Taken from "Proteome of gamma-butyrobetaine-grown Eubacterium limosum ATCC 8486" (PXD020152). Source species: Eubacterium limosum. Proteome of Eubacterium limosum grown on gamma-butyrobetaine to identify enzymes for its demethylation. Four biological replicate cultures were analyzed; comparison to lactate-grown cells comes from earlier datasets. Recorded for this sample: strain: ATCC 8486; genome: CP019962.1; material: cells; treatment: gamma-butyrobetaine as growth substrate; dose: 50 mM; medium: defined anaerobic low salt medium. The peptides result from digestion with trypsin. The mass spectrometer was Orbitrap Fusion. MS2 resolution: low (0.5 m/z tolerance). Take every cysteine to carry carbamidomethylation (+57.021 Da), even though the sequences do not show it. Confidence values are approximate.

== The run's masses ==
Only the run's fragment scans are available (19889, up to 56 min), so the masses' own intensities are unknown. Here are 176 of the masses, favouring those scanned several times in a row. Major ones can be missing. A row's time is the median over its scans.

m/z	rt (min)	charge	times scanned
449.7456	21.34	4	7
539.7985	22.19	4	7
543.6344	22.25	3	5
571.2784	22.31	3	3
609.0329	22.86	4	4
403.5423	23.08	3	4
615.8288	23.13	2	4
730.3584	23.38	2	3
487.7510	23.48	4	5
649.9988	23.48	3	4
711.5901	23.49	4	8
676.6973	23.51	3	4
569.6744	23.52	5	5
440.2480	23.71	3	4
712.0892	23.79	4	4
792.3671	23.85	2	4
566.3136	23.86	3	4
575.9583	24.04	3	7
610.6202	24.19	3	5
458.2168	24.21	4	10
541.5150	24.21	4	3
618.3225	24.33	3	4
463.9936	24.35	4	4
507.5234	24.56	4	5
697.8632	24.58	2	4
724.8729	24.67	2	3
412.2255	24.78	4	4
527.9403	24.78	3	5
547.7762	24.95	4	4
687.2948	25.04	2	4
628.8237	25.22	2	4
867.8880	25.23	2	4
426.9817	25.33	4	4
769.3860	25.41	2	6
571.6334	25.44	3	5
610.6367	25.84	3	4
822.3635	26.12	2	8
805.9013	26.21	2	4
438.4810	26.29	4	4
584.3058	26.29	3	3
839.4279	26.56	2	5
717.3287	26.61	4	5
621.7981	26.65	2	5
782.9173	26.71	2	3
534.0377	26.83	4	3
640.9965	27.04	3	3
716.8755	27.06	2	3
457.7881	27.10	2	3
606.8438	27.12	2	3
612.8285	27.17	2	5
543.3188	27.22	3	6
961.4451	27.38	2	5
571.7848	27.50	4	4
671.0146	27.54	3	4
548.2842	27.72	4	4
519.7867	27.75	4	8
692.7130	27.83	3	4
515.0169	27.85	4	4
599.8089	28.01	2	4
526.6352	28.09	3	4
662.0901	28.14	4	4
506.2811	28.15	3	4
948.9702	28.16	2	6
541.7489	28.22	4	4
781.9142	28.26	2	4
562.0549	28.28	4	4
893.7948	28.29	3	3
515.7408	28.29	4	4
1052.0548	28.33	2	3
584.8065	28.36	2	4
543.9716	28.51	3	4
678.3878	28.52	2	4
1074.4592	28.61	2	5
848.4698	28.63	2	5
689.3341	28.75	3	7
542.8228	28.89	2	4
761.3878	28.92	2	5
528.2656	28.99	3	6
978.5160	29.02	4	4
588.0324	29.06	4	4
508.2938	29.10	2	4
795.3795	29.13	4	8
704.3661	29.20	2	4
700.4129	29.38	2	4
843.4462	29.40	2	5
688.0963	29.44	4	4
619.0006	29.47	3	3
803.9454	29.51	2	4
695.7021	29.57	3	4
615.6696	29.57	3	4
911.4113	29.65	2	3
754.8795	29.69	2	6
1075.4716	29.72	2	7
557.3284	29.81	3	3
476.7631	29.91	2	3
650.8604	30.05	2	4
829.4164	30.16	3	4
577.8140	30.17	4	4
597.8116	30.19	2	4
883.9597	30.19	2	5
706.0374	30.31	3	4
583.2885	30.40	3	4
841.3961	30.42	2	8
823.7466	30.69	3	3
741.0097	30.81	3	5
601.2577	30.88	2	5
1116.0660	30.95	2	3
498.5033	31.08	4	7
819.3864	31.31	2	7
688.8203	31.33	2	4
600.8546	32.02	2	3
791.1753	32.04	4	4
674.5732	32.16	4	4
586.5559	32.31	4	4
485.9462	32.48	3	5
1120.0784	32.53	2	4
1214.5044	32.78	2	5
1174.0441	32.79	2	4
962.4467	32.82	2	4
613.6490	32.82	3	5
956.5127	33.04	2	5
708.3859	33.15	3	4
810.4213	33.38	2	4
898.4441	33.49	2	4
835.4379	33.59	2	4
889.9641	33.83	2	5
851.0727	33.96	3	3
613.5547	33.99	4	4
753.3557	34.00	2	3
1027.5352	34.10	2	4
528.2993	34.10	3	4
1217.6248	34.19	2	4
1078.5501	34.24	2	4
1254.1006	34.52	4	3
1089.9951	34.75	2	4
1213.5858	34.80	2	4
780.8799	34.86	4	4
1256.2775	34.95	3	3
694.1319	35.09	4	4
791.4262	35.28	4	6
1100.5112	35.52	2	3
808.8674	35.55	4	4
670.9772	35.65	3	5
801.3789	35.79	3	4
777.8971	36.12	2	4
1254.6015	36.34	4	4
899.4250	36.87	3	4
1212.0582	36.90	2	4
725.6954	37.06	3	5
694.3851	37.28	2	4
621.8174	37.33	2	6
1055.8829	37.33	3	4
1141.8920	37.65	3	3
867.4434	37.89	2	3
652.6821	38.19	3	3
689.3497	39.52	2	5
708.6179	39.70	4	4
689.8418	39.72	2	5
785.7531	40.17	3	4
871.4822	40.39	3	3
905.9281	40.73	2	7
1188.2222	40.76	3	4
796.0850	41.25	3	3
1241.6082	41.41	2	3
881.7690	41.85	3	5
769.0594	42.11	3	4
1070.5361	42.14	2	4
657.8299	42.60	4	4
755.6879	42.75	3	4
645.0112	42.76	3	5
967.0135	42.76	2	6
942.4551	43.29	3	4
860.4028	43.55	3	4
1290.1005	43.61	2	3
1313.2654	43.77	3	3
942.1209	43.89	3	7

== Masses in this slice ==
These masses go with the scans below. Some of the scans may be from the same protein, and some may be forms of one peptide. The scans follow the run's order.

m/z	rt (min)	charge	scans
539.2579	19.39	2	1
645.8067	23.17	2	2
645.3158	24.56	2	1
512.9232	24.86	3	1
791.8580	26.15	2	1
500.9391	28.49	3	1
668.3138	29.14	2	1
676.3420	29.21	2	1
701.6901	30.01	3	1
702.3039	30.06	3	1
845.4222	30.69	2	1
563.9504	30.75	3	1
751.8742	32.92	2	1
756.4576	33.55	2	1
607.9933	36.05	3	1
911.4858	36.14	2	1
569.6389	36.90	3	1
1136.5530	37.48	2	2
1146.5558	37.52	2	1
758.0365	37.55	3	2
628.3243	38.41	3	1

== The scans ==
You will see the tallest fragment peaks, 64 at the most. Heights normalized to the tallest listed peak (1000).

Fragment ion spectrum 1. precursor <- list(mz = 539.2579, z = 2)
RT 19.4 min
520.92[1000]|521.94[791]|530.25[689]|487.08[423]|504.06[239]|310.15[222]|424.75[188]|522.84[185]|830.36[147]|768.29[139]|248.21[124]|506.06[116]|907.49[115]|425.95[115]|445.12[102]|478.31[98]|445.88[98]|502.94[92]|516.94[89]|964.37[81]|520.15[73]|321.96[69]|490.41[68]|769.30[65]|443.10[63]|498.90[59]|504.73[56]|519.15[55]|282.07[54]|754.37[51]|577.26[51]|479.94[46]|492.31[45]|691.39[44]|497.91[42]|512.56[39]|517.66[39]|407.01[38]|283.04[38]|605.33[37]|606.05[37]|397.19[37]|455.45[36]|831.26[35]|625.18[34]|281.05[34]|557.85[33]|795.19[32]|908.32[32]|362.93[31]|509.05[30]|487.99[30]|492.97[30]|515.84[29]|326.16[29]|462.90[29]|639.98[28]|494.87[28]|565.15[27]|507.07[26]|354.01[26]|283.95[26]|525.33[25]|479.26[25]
Explained peaks: {"248.21": "y2", "478.31": "y4", "479.26": "y4 M+1", "530.25": "precursor-H2O++", "577.26": "y5", "691.39": "y6", "830.36": "b8", "831.26": "b8 M+1", "907.49": "y8", "908.32": "y8 M+1", "964.37": "y9"}
First choice: IGSENVDDTK
How sure: firm

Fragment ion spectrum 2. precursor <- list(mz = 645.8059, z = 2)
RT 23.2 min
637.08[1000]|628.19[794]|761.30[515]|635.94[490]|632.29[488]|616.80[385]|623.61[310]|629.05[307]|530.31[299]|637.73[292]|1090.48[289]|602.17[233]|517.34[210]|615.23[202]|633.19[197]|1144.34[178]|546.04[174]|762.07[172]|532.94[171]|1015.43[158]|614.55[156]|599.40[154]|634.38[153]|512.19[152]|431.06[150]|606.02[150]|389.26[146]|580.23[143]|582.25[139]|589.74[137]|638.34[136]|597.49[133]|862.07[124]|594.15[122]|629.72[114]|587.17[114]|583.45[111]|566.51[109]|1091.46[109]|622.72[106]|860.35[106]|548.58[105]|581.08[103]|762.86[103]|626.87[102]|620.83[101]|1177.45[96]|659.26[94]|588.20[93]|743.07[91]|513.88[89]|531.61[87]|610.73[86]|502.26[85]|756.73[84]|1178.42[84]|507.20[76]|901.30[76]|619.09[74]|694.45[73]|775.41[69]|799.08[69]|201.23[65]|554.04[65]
Explained peaks: {"201.23": "b2", "389.26": "y3", "431.06": "b4", "512.19": "b5-H2O", "517.34": "y4", "530.31": "b5", "615.23": "y5-NH3", "632.29": "y5", "633.19": "y5 M+1", "637.08": "precursor-H2O++", "659.26": "b6", "761.30": "y6", "860.35": "y7", "1015.43": "b9", "1090.48": "y9", "1091.46": "y9 M+1", "1144.34": "b10", "1177.45": "y10", "1178.42": "y10 M+1"}
First choice: LSDDVEN(+0.98)QIEK
How sure: good

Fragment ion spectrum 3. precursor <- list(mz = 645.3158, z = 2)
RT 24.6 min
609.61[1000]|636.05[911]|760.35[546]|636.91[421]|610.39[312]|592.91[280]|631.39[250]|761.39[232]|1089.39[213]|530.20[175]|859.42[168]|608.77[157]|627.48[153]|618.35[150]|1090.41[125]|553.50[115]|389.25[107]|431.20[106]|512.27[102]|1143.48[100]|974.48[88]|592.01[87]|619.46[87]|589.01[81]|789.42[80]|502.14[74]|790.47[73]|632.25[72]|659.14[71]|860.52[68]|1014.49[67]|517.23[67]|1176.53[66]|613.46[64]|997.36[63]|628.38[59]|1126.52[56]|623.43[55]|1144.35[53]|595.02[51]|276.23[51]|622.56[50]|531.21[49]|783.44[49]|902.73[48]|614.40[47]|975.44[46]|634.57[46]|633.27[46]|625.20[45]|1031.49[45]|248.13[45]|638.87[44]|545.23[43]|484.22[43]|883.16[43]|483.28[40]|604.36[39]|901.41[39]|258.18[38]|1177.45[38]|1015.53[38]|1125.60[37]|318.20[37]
Relative to scan 2, this peptide measures about 0.98 Da lighter. Shared peaks include scan 2's b4, b5, b6, y3 and y4.
Explained peaks: {"258.18": "y2-H2O", "276.23": "y2", "389.25": "y3", "431.20": "b4", "512.27": "b5-H2O", "517.23": "y4", "530.20": "b5", "531.21": "b5 M+1", "545.23": "y9++", "589.01": "y10++", "631.39": "y5", "632.25": "y5 M+1", "636.05": "precursor-H2O++", "659.14": "b6", "760.35": "y6", "761.39": "y6 M+1", "859.42": "y7", "860.52": "y7 M+1", "901.41": "b8", "974.48": "y8", "975.44": "y8 M+1", "997.36": "b9-NH3", "1014.49": "b9", "1015.53": "b9 M+1", "1089.39": "y9", "1090.41": "y9 M+1", "1125.60": "b10-H2O", "1126.52": "b10-NH3", "1143.48": "b10", "1144.35": "b10 M+1", "1176.53": "y10", "1177.45": "y10 M+1"}
First choice: LSDDVENQIEK
How sure: firm

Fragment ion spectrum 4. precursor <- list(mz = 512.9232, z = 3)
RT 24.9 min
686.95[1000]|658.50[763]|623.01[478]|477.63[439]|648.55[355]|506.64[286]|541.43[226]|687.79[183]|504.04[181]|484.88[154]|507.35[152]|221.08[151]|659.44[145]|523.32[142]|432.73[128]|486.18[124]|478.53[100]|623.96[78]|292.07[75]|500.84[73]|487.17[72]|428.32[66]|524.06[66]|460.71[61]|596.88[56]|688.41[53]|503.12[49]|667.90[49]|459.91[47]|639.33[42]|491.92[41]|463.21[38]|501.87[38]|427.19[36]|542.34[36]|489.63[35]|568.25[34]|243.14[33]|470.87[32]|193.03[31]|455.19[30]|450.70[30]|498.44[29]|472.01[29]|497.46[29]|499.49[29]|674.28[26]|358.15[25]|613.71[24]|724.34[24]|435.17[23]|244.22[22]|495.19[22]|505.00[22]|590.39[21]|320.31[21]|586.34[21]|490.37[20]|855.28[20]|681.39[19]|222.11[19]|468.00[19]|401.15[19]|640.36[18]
Explained peaks: {"221.08": "b2", "292.07": "b3", "358.15": "y3", "428.32": "y8++", "455.19": "b4", "477.63": "b9++", "484.88": "y9++", "495.19": "y4", "506.64": "precursor-H2O+++", "541.43": "y10++", "568.25": "b5", "623.01": "y11++", "639.33": "y6", "640.36": "y6 M+1", "658.50": "y12++", "681.39": "b6", "686.95": "y13++"}
First choice: YGAYILSEGSHNPK isolated at M+1
How sure: firm

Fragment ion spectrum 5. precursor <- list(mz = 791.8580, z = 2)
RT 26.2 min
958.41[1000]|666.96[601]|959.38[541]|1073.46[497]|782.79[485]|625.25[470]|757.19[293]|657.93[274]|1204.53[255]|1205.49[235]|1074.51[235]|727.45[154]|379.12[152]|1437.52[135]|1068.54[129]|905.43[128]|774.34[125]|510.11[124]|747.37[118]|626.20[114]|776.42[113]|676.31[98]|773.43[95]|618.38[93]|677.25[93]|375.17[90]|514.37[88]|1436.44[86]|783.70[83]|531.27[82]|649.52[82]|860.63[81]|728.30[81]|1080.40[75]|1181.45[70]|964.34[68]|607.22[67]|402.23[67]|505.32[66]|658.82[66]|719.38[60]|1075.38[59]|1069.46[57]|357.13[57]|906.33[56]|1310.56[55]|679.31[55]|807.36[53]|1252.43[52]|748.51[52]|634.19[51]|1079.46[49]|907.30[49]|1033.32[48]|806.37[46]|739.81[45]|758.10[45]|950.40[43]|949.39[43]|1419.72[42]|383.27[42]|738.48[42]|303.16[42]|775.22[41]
Explained peaks: {"379.12": "b3", "510.11": "b4", "607.22": "b5-H2O", "625.25": "b5", "626.20": "b5 M+1", "657.93": "y12-H2O++", "666.96": "y12++", "676.31": "y6", "773.43": "y7-NH3", "782.79": "precursor-H2O++", "907.30": "b8", "958.41": "y9", "959.38": "y9 M+1", "1073.46": "y10", "1074.51": "y10 M+1", "1204.53": "y11", "1205.49": "y11 M+1", "1252.43": "b11", "1436.44": "b13"}
First choice: SYQMDPANSEEALK
How sure: firm

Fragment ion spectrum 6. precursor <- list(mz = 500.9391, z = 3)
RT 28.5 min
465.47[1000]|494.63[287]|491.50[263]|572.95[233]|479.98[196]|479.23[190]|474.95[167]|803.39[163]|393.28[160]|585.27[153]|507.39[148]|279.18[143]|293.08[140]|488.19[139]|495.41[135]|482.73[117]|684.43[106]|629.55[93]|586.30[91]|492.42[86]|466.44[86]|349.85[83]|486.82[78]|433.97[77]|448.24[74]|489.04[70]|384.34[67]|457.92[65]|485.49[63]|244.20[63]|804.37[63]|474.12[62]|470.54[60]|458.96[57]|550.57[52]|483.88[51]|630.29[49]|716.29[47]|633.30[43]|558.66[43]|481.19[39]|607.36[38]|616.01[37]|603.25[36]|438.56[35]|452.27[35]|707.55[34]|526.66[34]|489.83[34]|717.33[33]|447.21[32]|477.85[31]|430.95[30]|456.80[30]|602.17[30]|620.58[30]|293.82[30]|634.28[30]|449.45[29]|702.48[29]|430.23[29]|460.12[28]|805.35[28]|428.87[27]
Explained peaks: {"244.20": "y2", "293.08": "b4++", "349.85": "b5++ or y6-H2O++", "393.28": "b6++ or y7-H2O++", "448.24": "b3", "488.19": "y4", "507.39": "b8++", "572.95": "b9++", "585.27": "b4", "603.25": "y5", "629.55": "b10++", "716.29": "y6", "803.39": "y7", "804.37": "y7 M+1"}
First choice: RQYHLSLDMLPK
How sure: firm

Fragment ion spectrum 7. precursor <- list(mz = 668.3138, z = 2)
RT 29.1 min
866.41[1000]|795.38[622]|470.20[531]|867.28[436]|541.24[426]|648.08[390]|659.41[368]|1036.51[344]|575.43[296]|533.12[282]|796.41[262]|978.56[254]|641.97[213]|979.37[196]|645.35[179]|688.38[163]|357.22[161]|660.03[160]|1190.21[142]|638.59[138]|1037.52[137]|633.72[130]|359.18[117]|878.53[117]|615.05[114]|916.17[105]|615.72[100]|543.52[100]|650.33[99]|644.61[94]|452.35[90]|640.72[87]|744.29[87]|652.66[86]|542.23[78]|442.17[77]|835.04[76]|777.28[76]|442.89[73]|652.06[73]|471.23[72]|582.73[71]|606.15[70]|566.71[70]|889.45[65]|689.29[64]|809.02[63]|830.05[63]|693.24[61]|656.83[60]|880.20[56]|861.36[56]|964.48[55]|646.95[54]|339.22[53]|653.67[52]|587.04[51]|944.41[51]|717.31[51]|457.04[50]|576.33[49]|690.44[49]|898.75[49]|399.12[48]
Explained peaks: {"339.22": "b4-H2O", "357.22": "b4", "442.17": "a5", "452.35": "b5-H2O", "470.20": "b5", "471.23": "b5 M+1", "533.12": "y5", "541.24": "b6", "542.23": "b6 M+1", "575.43": "y11++", "648.08": "y6", "659.41": "precursor-H2O++", "688.38": "b7", "689.29": "b7 M+1", "777.28": "y7-H2O", "795.38": "y7", "796.41": "y7 M+1", "866.41": "y8", "867.28": "y8 M+1", "1036.51": "y10", "1037.52": "y10 M+1"}
First choice: ADIGIAFDGDADR
How sure: firm

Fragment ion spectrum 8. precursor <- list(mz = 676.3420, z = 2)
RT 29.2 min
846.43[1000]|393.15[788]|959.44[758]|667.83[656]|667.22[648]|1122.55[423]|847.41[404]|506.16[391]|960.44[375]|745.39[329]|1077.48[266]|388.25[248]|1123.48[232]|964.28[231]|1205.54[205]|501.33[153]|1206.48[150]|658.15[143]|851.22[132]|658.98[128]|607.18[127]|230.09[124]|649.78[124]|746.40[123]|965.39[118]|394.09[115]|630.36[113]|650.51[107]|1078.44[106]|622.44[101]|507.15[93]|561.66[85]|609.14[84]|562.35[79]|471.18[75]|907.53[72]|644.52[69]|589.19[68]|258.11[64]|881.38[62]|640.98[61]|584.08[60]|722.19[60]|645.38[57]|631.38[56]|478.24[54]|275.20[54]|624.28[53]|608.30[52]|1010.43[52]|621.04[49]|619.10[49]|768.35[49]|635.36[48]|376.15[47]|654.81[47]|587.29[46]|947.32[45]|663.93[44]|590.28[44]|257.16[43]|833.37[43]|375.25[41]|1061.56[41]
Explained peaks: {"230.09": "b2", "257.16": "y2-H2O", "258.11": "y2-NH3", "275.20": "y2", "375.25": "b3-H2O", "376.15": "b3-NH3", "388.25": "y3", "393.15": "b3", "394.09": "b3 M+1", "478.24": "a4", "501.33": "y4", "506.16": "b4", "507.15": "b4 M+1", "561.66": "y9++", "589.19": "b5-H2O", "607.18": "b5", "608.30": "b5 M+1", "630.36": "y5", "631.38": "y5 M+1", "667.22": "precursor-H2O++", "722.19": "b6", "745.39": "y6", "746.40": "y6 M+1", "833.37": "b7-H2O", "846.43": "y7", "847.41": "y7 M+1", "851.22": "b7", "947.32": "b8-NH3", "959.44": "y8", "960.44": "y8 M+1", "964.28": "b8", "965.39": "b8 M+1", "1077.48": "b9", "1078.44": "b9 M+1", "1122.55": "y9", "1123.48": "y9 M+1", "1205.54": "b10", "1206.48": "b10 M+1"}
First choice: NDYLTDEIIQK
How sure: firm

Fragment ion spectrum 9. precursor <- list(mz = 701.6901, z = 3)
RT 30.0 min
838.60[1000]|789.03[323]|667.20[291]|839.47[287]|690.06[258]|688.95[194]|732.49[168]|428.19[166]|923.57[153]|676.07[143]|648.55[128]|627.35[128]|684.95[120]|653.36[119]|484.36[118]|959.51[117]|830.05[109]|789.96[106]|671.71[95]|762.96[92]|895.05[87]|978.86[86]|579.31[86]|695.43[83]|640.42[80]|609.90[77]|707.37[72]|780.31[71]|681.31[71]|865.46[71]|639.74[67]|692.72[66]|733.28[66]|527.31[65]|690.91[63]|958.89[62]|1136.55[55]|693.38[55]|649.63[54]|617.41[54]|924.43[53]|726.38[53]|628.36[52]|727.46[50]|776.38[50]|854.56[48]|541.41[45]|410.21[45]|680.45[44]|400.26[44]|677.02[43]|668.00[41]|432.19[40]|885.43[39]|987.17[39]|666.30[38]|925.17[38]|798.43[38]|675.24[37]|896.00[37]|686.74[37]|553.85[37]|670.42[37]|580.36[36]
Explained peaks: {"410.21": "b5-H2O", "428.19": "b5", "432.19": "y4", "484.36": "y8++", "527.31": "b6", "579.31": "y5", "580.36": "y5 M+1", "609.90": "y10++", "617.41": "b13++", "640.42": "b7", "653.36": "y11++", "688.95": "y12++", "690.06": "b14-H2O++", "707.37": "y6", "732.49": "y13++", "762.96": "b15++", "789.03": "y14++", "798.43": "b9", "838.60": "y15++", "885.43": "b10", "895.05": "y16++", "923.57": "y17++", "978.86": "b19++", "1136.55": "b12"}
First choice: ADAGIVISASHNPYQFN(+0.98)GIK
How sure: good

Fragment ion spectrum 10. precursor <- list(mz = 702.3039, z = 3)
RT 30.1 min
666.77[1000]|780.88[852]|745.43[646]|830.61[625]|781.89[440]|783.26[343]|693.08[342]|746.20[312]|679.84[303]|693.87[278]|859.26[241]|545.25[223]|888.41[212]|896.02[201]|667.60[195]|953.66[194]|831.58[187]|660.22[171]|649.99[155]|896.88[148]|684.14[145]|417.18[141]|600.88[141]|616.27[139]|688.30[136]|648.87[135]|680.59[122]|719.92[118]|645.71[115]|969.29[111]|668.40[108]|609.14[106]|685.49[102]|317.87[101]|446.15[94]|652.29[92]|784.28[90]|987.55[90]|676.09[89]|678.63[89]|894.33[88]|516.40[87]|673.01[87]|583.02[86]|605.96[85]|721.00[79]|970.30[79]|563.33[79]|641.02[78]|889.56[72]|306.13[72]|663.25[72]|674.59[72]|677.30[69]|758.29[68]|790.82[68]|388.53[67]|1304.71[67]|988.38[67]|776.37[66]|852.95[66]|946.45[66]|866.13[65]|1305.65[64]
Explained peaks: {"306.13": "y2", "446.15": "b5", "545.25": "b6", "616.27": "b7", "745.43": "y13++", "780.88": "y14++", "830.61": "y15++", "896.02": "y16++", "953.66": "y17++"}
First choice: AGADMVAPSDMMDGHIEAMR
How sure: good

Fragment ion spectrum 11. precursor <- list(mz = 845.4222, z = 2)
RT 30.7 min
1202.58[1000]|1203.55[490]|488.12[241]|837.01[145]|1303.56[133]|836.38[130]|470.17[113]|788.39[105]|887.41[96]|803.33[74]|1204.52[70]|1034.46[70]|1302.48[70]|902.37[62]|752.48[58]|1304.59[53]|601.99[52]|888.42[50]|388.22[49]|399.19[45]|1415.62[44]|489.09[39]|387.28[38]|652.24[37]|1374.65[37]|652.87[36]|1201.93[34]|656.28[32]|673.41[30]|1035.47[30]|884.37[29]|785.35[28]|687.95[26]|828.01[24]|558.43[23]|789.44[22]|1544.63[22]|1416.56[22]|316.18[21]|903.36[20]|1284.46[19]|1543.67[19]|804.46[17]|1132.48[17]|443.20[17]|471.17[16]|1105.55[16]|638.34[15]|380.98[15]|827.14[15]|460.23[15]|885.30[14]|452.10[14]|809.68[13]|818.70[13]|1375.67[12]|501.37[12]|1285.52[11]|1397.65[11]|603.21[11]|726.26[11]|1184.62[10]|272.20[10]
Explained peaks: {"316.18": "b3", "387.28": "b4", "388.22": "y3", "470.17": "b5-H2O", "471.17": "b5-H2O M+1", "488.12": "b5", "489.09": "b5 M+1", "558.43": "y5", "601.99": "y11++", "652.24": "y12++", "673.41": "y6", "687.95": "y13++", "752.48": "y14++", "785.35": "b8-H2O", "788.39": "y7", "789.44": "y7 M+1", "803.33": "b8", "804.46": "b8 M+1", "836.38": "precursor-H2O++", "884.37": "b9-H2O", "885.30": "b9-H2O M+1", "887.41": "y8", "888.42": "y8 M+1", "902.37": "b9", "903.36": "b9 M+1", "1034.46": "y9", "1035.47": "y9 M+1", "1184.62": "y11-H2O", "1202.58": "y11", "1203.55": "y11 M+1", "1302.48": "b13", "1303.56": "y12", "1304.59": "y12 M+1", "1374.65": "y13", "1375.67": "y13 M+1", "1415.62": "b14", "1416.56": "b14 M+1", "1543.67": "b15", "1544.63": "b15 M+1"}
First choice: DAEATPAFVDDGIIQK
How sure: firm

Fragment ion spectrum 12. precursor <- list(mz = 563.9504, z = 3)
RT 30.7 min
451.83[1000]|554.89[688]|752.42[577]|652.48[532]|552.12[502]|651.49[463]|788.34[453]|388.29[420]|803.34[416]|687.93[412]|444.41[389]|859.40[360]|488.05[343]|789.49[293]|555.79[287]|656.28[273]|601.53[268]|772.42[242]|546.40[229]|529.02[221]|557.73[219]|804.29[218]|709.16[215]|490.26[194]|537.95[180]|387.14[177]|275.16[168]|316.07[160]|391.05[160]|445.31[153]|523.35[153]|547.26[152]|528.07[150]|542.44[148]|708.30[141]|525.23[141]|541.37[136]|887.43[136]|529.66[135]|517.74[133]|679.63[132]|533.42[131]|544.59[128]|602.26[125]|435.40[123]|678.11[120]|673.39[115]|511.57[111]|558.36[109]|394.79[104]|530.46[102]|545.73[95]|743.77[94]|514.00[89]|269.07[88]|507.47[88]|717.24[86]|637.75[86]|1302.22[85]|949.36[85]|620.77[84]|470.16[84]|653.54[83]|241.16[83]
Same neutral mass as scan 11, at another charge and at about the same time. The peaks in common include that scan's y3, y5, y6, y7, y8, y12++, y13++ and y14++.
Explained peaks: {"275.16": "y2", "316.07": "b3", "387.14": "b4", "388.29": "y3", "394.79": "y7++", "444.41": "y8++", "451.83": "b9++", "470.16": "b5-H2O", "488.05": "b5", "517.74": "y9++", "541.37": "y5-NH3", "557.73": "b11-H2O++", "558.36": "y5", "651.49": "b13++", "652.48": "y12++", "656.28": "b7", "673.39": "y6", "687.93": "y13++", "708.30": "b14++", "752.42": "y14++", "772.42": "b15++", "788.34": "y7", "789.49": "y7 M+1", "803.34": "b8", "804.29": "b8 M+1", "887.43": "y8"}
First choice: DAEATPAFVDDGIIQK
How sure: firm

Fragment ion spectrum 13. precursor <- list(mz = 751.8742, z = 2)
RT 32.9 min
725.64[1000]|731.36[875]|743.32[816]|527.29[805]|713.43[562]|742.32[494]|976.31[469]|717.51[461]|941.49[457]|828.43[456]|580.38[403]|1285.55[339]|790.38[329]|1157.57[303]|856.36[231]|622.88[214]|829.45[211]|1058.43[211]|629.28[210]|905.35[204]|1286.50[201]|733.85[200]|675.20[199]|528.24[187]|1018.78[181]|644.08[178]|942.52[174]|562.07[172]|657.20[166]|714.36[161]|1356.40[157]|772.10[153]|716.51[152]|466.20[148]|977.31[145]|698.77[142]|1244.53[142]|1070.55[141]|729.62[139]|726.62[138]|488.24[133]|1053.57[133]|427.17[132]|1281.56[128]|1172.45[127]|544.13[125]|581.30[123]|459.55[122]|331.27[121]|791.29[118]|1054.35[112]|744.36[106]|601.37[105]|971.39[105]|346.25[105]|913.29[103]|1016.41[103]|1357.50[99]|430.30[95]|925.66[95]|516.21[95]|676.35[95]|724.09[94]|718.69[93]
Explained peaks: {"331.27": "y3", "430.30": "y4", "527.29": "y5", "528.24": "y5 M+1", "544.13": "b5-H2O", "562.07": "b5", "644.08": "y11++", "657.20": "b6-H2O", "675.20": "b6", "676.35": "b6 M+1", "713.43": "y6", "714.36": "y6 M+1", "790.38": "b7", "791.29": "b7 M+1", "828.43": "y7", "829.45": "y7 M+1", "941.49": "y8", "942.52": "y8 M+1", "976.31": "b8", "977.31": "b8 M+1", "1070.55": "y9", "1157.57": "y10", "1172.45": "b10", "1285.55": "b11", "1286.50": "b11 M+1"}
First choice: SEESELDWPVLAK
How sure: firm

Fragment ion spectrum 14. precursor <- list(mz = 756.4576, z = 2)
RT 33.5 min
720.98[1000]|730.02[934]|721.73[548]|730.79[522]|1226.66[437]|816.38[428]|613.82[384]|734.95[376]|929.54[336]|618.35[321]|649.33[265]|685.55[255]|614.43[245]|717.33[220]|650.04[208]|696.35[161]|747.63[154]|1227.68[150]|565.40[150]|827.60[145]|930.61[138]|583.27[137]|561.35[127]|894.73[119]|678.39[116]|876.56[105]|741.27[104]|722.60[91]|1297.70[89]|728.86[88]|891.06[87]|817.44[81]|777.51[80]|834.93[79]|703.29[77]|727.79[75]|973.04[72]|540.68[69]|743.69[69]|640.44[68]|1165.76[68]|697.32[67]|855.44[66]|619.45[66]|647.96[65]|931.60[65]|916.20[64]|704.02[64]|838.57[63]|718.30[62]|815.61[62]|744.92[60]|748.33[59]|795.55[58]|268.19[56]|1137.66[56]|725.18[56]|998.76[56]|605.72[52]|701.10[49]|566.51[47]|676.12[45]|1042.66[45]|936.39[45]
Explained peaks: {"268.19": "b3-H2O", "561.35": "y5", "565.40": "y11++ or b6-H2O", "583.27": "b6", "613.82": "y12++", "618.35": "y6", "619.45": "y6 M+1", "649.33": "y13++", "678.39": "b7-H2O", "696.35": "b7", "697.32": "b7 M+1", "717.33": "y7", "718.30": "y7 M+1", "747.63": "precursor-H2O++", "777.51": "b8-H2O", "795.55": "b8", "816.38": "y8", "817.44": "y8 M+1", "876.56": "b9-H2O", "929.54": "y9", "930.61": "y9 M+1", "1042.66": "y10", "1137.66": "a12", "1165.76": "b12", "1226.66": "y12", "1227.68": "y12 M+1", "1297.70": "y13"}
First choice: ITAPSLIVVGDVVTK
How sure: firm

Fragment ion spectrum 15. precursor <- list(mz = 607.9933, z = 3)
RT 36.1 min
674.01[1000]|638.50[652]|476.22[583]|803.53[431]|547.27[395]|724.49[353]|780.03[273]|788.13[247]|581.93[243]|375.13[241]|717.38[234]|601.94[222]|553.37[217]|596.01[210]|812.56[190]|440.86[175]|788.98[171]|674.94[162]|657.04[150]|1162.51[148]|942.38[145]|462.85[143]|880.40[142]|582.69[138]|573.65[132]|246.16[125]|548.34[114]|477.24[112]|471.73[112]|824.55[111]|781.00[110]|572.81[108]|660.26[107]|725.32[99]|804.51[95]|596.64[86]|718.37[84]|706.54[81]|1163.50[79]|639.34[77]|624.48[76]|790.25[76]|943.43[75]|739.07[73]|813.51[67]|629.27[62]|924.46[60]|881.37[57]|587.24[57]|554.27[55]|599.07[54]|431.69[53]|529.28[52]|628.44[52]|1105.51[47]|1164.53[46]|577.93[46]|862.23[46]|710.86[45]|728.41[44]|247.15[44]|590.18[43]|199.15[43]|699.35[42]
Explained peaks: {"199.15": "b2", "246.16": "y2", "375.13": "y3", "431.69": "y8-H2O++", "440.86": "y8++", "462.85": "b9-H2O++", "471.73": "b9++", "476.22": "y4", "477.24": "y4 M+1", "529.28": "y5-H2O", "547.27": "y5", "548.34": "y5 M+1", "553.37": "b10++", "572.81": "b11-H2O++", "581.93": "b11++", "601.94": "precursor-H2O+++", "629.27": "b12-H2O++", "638.50": "b12++", "660.26": "y6", "674.01": "b13++", "699.35": "y7-H2O", "717.38": "y7", "718.37": "y7 M+1", "724.49": "b14++", "728.41": "b7", "780.03": "b15-H2O++", "803.53": "y15-H2O++", "812.56": "y15++", "824.55": "b16++", "880.40": "y8", "881.37": "y8 M+1", "924.46": "b9-H2O", "942.38": "b9", "943.43": "b9 M+1", "1105.51": "b10", "1162.51": "b11", "1163.50": "b11 M+1"}
First choice: VVEGTLETIYGIATEAR
How sure: firm

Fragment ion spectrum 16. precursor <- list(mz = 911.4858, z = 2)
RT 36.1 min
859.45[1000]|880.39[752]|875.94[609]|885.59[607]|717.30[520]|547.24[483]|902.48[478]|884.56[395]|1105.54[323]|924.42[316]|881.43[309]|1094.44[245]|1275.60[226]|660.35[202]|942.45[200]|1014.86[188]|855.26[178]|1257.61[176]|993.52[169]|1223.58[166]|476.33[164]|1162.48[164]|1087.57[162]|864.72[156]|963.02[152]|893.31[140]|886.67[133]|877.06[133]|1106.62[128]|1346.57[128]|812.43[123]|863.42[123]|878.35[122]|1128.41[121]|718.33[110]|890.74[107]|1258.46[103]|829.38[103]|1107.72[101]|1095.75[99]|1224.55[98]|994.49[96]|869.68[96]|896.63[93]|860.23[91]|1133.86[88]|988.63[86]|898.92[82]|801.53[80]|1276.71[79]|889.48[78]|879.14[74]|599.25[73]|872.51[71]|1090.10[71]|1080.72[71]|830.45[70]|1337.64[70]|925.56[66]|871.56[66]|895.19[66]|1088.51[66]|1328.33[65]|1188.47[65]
The same neutral mass as scan 15, at another charge and at about the same time. Shared peaks include that scan's b10, b11, y4, y5, y6, y7, y8 and y15++.
Explained peaks: {"476.33": "y4", "547.24": "y5", "599.25": "b6", "660.35": "y6", "717.30": "y7", "718.33": "y7 M+1", "812.43": "y15++", "829.38": "b8", "830.45": "b8 M+1", "863.42": "y8-NH3", "880.39": "y8", "881.43": "y8 M+1", "902.48": "precursor-H2O++", "924.42": "b9-H2O", "925.56": "b9-H2O M+1", "942.45": "b9", "993.52": "y9", "994.49": "y9 M+1", "1087.57": "b10-H2O", "1094.44": "y10", "1105.54": "b10", "1106.62": "b10 M+1", "1162.48": "b11", "1223.58": "y11", "1224.55": "y11 M+1", "1257.61": "b12-H2O", "1258.46": "b12-H2O M+1", "1275.60": "b12", "1276.71": "b12 M+1", "1346.57": "b13"}
First choice: VVEGTLETIYGIATEAR
How sure: firm

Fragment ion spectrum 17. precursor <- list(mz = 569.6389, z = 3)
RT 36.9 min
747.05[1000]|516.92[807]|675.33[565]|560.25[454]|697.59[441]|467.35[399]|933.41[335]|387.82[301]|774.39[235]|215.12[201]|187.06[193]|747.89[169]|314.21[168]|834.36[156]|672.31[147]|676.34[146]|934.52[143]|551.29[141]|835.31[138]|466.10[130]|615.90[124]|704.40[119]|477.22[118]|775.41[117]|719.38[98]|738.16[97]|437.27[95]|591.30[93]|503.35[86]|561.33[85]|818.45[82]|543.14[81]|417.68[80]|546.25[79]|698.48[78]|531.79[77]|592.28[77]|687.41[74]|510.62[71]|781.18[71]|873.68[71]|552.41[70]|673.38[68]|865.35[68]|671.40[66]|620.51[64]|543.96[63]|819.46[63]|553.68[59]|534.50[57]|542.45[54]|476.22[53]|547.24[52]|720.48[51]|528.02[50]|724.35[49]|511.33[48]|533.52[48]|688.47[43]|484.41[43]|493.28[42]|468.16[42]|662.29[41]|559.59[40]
Explained peaks: {"187.06": "a2", "215.12": "b2", "314.21": "b3", "387.82": "y7++", "417.68": "b7++", "437.27": "y8++", "467.35": "b8++", "477.22": "b4", "503.35": "y4", "516.92": "b9++", "546.25": "a5", "560.25": "y5", "561.33": "y5 M+1", "615.90": "y11++", "675.33": "y6", "676.34": "y6 M+1", "687.41": "b6", "688.47": "b6 M+1", "697.59": "y12++", "724.35": "b13++", "747.05": "y13++", "774.39": "y7", "775.41": "y7 M+1", "834.36": "b7", "933.41": "b8", "934.52": "b8 M+1"}
First choice: DVVYPLFVVDGENIK
How sure: firm

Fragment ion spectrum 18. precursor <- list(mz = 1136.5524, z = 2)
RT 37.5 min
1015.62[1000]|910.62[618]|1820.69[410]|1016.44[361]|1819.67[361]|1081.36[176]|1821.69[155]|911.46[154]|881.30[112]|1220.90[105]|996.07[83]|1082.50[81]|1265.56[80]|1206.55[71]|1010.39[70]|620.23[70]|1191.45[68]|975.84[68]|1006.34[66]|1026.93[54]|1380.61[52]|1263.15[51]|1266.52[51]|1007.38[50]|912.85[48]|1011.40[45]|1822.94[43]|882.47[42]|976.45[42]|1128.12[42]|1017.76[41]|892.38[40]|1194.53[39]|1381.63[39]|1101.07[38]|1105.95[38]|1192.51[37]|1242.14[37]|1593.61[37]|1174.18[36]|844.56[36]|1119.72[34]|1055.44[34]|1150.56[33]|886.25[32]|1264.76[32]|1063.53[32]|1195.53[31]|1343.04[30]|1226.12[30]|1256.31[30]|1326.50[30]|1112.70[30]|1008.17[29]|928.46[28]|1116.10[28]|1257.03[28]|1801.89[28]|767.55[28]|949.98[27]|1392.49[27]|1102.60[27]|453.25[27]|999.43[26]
Explained peaks: {"453.25": "b4", "620.23": "y5", "881.30": "y7", "882.47": "y7 M+1", "892.38": "b8", "910.62": "y16++", "1010.39": "y8", "1011.40": "y8 M+1", "1015.62": "y18++", "1063.53": "y9-H2O", "1081.36": "y9", "1082.50": "y9 M+1", "1191.45": "b11", "1192.51": "b11 M+1", "1194.53": "y10", "1195.53": "y10 M+1", "1265.56": "y11", "1266.52": "y11 M+1", "1380.61": "y12", "1381.63": "y12 M+1", "1593.61": "y14", "1801.89": "y16-H2O", "1819.67": "y16", "1820.69": "y16 M+1"}
First choice: IEPIPENVDALAENFGCLDR
How sure: firm

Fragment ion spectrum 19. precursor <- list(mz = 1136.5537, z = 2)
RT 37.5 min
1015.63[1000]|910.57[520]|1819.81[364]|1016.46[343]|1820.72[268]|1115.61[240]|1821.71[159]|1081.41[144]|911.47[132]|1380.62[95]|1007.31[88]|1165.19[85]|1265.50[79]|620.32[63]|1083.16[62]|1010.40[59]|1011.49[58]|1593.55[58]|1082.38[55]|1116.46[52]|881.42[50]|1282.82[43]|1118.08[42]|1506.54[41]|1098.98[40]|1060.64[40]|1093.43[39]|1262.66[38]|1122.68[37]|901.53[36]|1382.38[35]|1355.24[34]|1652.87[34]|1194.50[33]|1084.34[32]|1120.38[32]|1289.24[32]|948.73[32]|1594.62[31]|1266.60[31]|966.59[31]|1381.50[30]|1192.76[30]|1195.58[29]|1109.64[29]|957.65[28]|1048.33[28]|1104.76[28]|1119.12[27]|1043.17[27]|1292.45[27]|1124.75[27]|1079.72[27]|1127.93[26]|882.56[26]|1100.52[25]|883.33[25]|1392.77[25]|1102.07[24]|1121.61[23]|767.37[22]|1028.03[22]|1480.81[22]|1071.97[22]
Same precursor as scan 18 and at about the same time. Recurring here: scan 18's y8, y9, y10, y11, y12, y16, y16++ and y18++.
Explained peaks: {"620.32": "y5", "767.37": "y6", "881.42": "y7", "882.56": "y7 M+1", "910.57": "y16++", "1007.31": "b9", "1010.40": "y8", "1015.63": "y18++", "1060.64": "b10-H2O", "1081.41": "y9", "1082.38": "y9 M+1", "1194.50": "y10", "1195.58": "y10 M+1", "1262.66": "b12", "1265.50": "y11", "1266.60": "y11 M+1", "1380.62": "y12", "1381.50": "y12 M+1", "1652.87": "b15", "1819.81": "y16", "1820.72": "y16 M+1"}
First choice: IEPIPENVDALAENFGCLDR
How sure: firm

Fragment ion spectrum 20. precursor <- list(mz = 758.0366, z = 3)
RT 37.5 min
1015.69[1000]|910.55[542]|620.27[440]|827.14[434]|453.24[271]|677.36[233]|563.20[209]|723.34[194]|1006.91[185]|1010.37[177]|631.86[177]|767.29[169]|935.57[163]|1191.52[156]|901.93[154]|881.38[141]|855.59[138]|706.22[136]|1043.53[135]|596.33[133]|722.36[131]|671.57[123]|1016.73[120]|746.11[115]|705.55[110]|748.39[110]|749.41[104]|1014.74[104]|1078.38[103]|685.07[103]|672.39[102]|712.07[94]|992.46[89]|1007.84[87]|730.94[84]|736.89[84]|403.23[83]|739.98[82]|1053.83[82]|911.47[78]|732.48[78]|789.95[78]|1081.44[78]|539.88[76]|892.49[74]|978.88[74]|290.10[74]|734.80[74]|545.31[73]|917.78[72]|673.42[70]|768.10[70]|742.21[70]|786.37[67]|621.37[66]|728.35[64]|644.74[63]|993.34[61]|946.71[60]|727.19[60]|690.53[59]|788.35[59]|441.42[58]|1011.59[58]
Same neutral mass as scan 18, in a different charge state and at about the same time. The peaks in common include that scan's b8, b11, y5, y7, y8, y9, y16++ and y18++.
Explained peaks: {"290.10": "y2", "403.23": "y3", "453.24": "b4", "539.88": "b10++", "563.20": "y4", "596.33": "b11++", "620.27": "y5", "621.37": "y5 M+1", "631.86": "b12++", "767.29": "y6", "768.10": "y6 M+1", "788.35": "y14-H2O++", "827.14": "b15++", "855.59": "b16++", "881.38": "y7", "892.49": "b8", "910.55": "y16++", "935.57": "b17++", "992.46": "b18++ or y8-H2O", "1010.37": "y8", "1015.69": "y18++", "1078.38": "b10", "1081.44": "y9", "1191.52": "b11"}
First choice: IEPIPENVDALAENFGCLDR
How sure: firm

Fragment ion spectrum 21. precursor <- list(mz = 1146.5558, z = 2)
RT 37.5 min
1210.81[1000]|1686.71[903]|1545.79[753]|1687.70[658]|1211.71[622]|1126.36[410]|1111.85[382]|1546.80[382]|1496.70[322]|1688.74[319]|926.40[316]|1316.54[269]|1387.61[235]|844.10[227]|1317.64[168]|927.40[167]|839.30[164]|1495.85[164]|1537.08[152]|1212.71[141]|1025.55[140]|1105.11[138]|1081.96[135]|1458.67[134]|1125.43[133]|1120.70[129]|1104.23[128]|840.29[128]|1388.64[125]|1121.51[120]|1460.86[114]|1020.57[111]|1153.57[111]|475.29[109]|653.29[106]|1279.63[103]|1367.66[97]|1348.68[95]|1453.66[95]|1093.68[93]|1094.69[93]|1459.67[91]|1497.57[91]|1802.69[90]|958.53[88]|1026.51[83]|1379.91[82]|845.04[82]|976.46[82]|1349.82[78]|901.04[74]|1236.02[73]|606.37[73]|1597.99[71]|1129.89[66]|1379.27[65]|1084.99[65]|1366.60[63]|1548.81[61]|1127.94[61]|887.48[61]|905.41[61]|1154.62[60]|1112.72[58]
Explained peaks: {"475.29": "b4-H2O", "606.37": "b5", "653.29": "y5", "839.30": "y7", "844.10": "y15++", "887.48": "b8-H2O", "905.41": "b8", "926.40": "y8", "927.40": "y8 M+1", "958.53": "b9-H2O", "976.46": "b9", "1025.55": "y9 or y18++", "1081.96": "y19++", "1153.57": "y10", "1154.62": "y10 M+1", "1316.54": "y11", "1317.64": "y11 M+1", "1348.68": "b12-H2O", "1349.82": "b12-H2O M+1", "1366.60": "b12", "1387.61": "y12", "1388.64": "y12 M+1", "1453.66": "b13", "1458.67": "y13", "1459.67": "y13 M+1", "1686.71": "y15", "1687.70": "y15 M+1", "1802.69": "b16"}
First choice: ELSYLPMAAYQVSGEYAMIR
How sure: firm

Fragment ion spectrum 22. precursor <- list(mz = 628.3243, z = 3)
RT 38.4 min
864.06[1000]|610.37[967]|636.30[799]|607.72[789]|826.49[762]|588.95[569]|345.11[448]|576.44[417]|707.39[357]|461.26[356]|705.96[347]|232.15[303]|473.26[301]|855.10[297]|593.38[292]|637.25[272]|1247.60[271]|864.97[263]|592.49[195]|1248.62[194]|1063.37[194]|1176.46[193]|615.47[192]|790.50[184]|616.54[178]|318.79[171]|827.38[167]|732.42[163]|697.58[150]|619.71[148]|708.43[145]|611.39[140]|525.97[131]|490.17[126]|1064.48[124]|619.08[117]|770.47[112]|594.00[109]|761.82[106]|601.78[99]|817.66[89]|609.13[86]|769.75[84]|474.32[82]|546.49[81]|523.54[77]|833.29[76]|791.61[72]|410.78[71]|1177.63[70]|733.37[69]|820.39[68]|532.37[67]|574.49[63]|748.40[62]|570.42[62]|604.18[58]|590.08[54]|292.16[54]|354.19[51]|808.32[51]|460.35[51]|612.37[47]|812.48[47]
Explained peaks: {"232.15": "y2", "318.79": "y5++", "345.11": "y3", "354.19": "y6++", "410.78": "y7++", "473.26": "y4", "474.32": "y4 M+1", "490.17": "b5", "525.97": "y9++", "532.37": "b10++", "576.44": "y10++", "588.95": "b11++", "615.47": "b12-H2O++", "636.30": "y5", "637.25": "y5 M+1", "697.58": "y12++", "705.96": "b13++", "707.39": "y6", "708.43": "y6 M+1", "732.42": "b7", "733.37": "b7 M+1", "761.82": "y13++", "769.75": "b14++", "790.50": "y14++", "817.66": "b15-H2O++", "820.39": "y7", "826.49": "b15++", "833.29": "b8", "855.10": "b16++ or y15-H2O++", "864.06": "y15++", "1063.37": "b10", "1064.48": "b10 M+1", "1176.46": "b11", "1177.63": "b11 M+1", "1247.60": "b12", "1248.62": "b12 M+1"}
First choice: GVFGEELTTELAYQLGR
How sure: firm

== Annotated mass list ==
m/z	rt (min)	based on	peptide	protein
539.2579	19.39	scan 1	IGSENVDDTK	hemC
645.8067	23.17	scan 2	LSDDVEN(+0.98)QIEK	glmM
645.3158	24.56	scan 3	LSDDVENQIEK	glmM
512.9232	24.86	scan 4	YGAYILSEGSHNPK isolated at M+1	glmM
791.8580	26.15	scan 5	SYQMDPANSEEALK	Delta-aminolevulinic acid dehydratase (A0AAC9QUQ0)
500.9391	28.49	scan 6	RQYHLSLDMLPK	Delta-aminolevulinic acid dehydratase (A0AAC9QUQ0)
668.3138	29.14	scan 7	ADIGIAFDGDADR	glmM
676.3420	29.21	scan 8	NDYLTDEIIQK	glmM
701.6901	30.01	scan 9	ADAGIVISASHNPYQFN(+0.98)GIK	glmM
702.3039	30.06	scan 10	AGADMVAPSDMMDGHIEAMR	Delta-aminolevulinic acid dehydratase (A0AAC9QUQ0)
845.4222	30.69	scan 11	DAEATPAFVDDGIIQK	Delta-aminolevulinic acid dehydratase (A0AAC9QUQ0)
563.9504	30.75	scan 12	DAEATPAFVDDGIIQK	Delta-aminolevulinic acid dehydratase (A0AAC9QUQ0)
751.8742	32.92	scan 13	SEESELDWPVLAK	hemC
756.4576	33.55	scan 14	ITAPSLIVVGDVVTK	hemC
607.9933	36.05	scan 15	VVEGTLETIYGIATEAR	hemC
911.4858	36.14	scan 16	VVEGTLETIYGIATEAR	hemC
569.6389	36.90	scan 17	DVVYPLFVVDGENIK	Delta-aminolevulinic acid dehydratase (A0AAC9QUQ0)
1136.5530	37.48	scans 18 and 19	IEPIPENVDALAENFGCLDR	hemC
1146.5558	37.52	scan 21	ELSYLPMAAYQVSGEYAMIR	Delta-aminolevulinic acid dehydratase (A0AAC9QUQ0)
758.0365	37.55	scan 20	IEPIPENVDALAENFGCLDR	hemC
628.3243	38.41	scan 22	GVFGEELTTELAYQLGR	glmM

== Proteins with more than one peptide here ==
- Scans 1, 13, 14, 15, 16, 18, 19 and 20: 5 peptides of Porphobilinogen deaminase (hemC, A0AAC9QUD9). These scans cover residues 452-464, 509-540, 588-607 and 752-761 of its 804 residues.
- Scans 2, 3, 4, 7, 8, 9 and 22: 6 peptides of Phosphoglucosamine mutase (glmM, A0AAC9QWW3). These scans cover residues 12-42, 91-110, 119-129, 229-241 and 380-390 of its 444 residues.
- Scans 5, 6, 10, 11, 12, 17 and 21: 6 peptides of Delta-aminolevulinic acid dehydratase (B2M23_11555, A0AAC9QUQ0). These scans cover residues 25-39, 47-58, 81-96, 153-172, 215-228 and 258-277 of its 321 residues.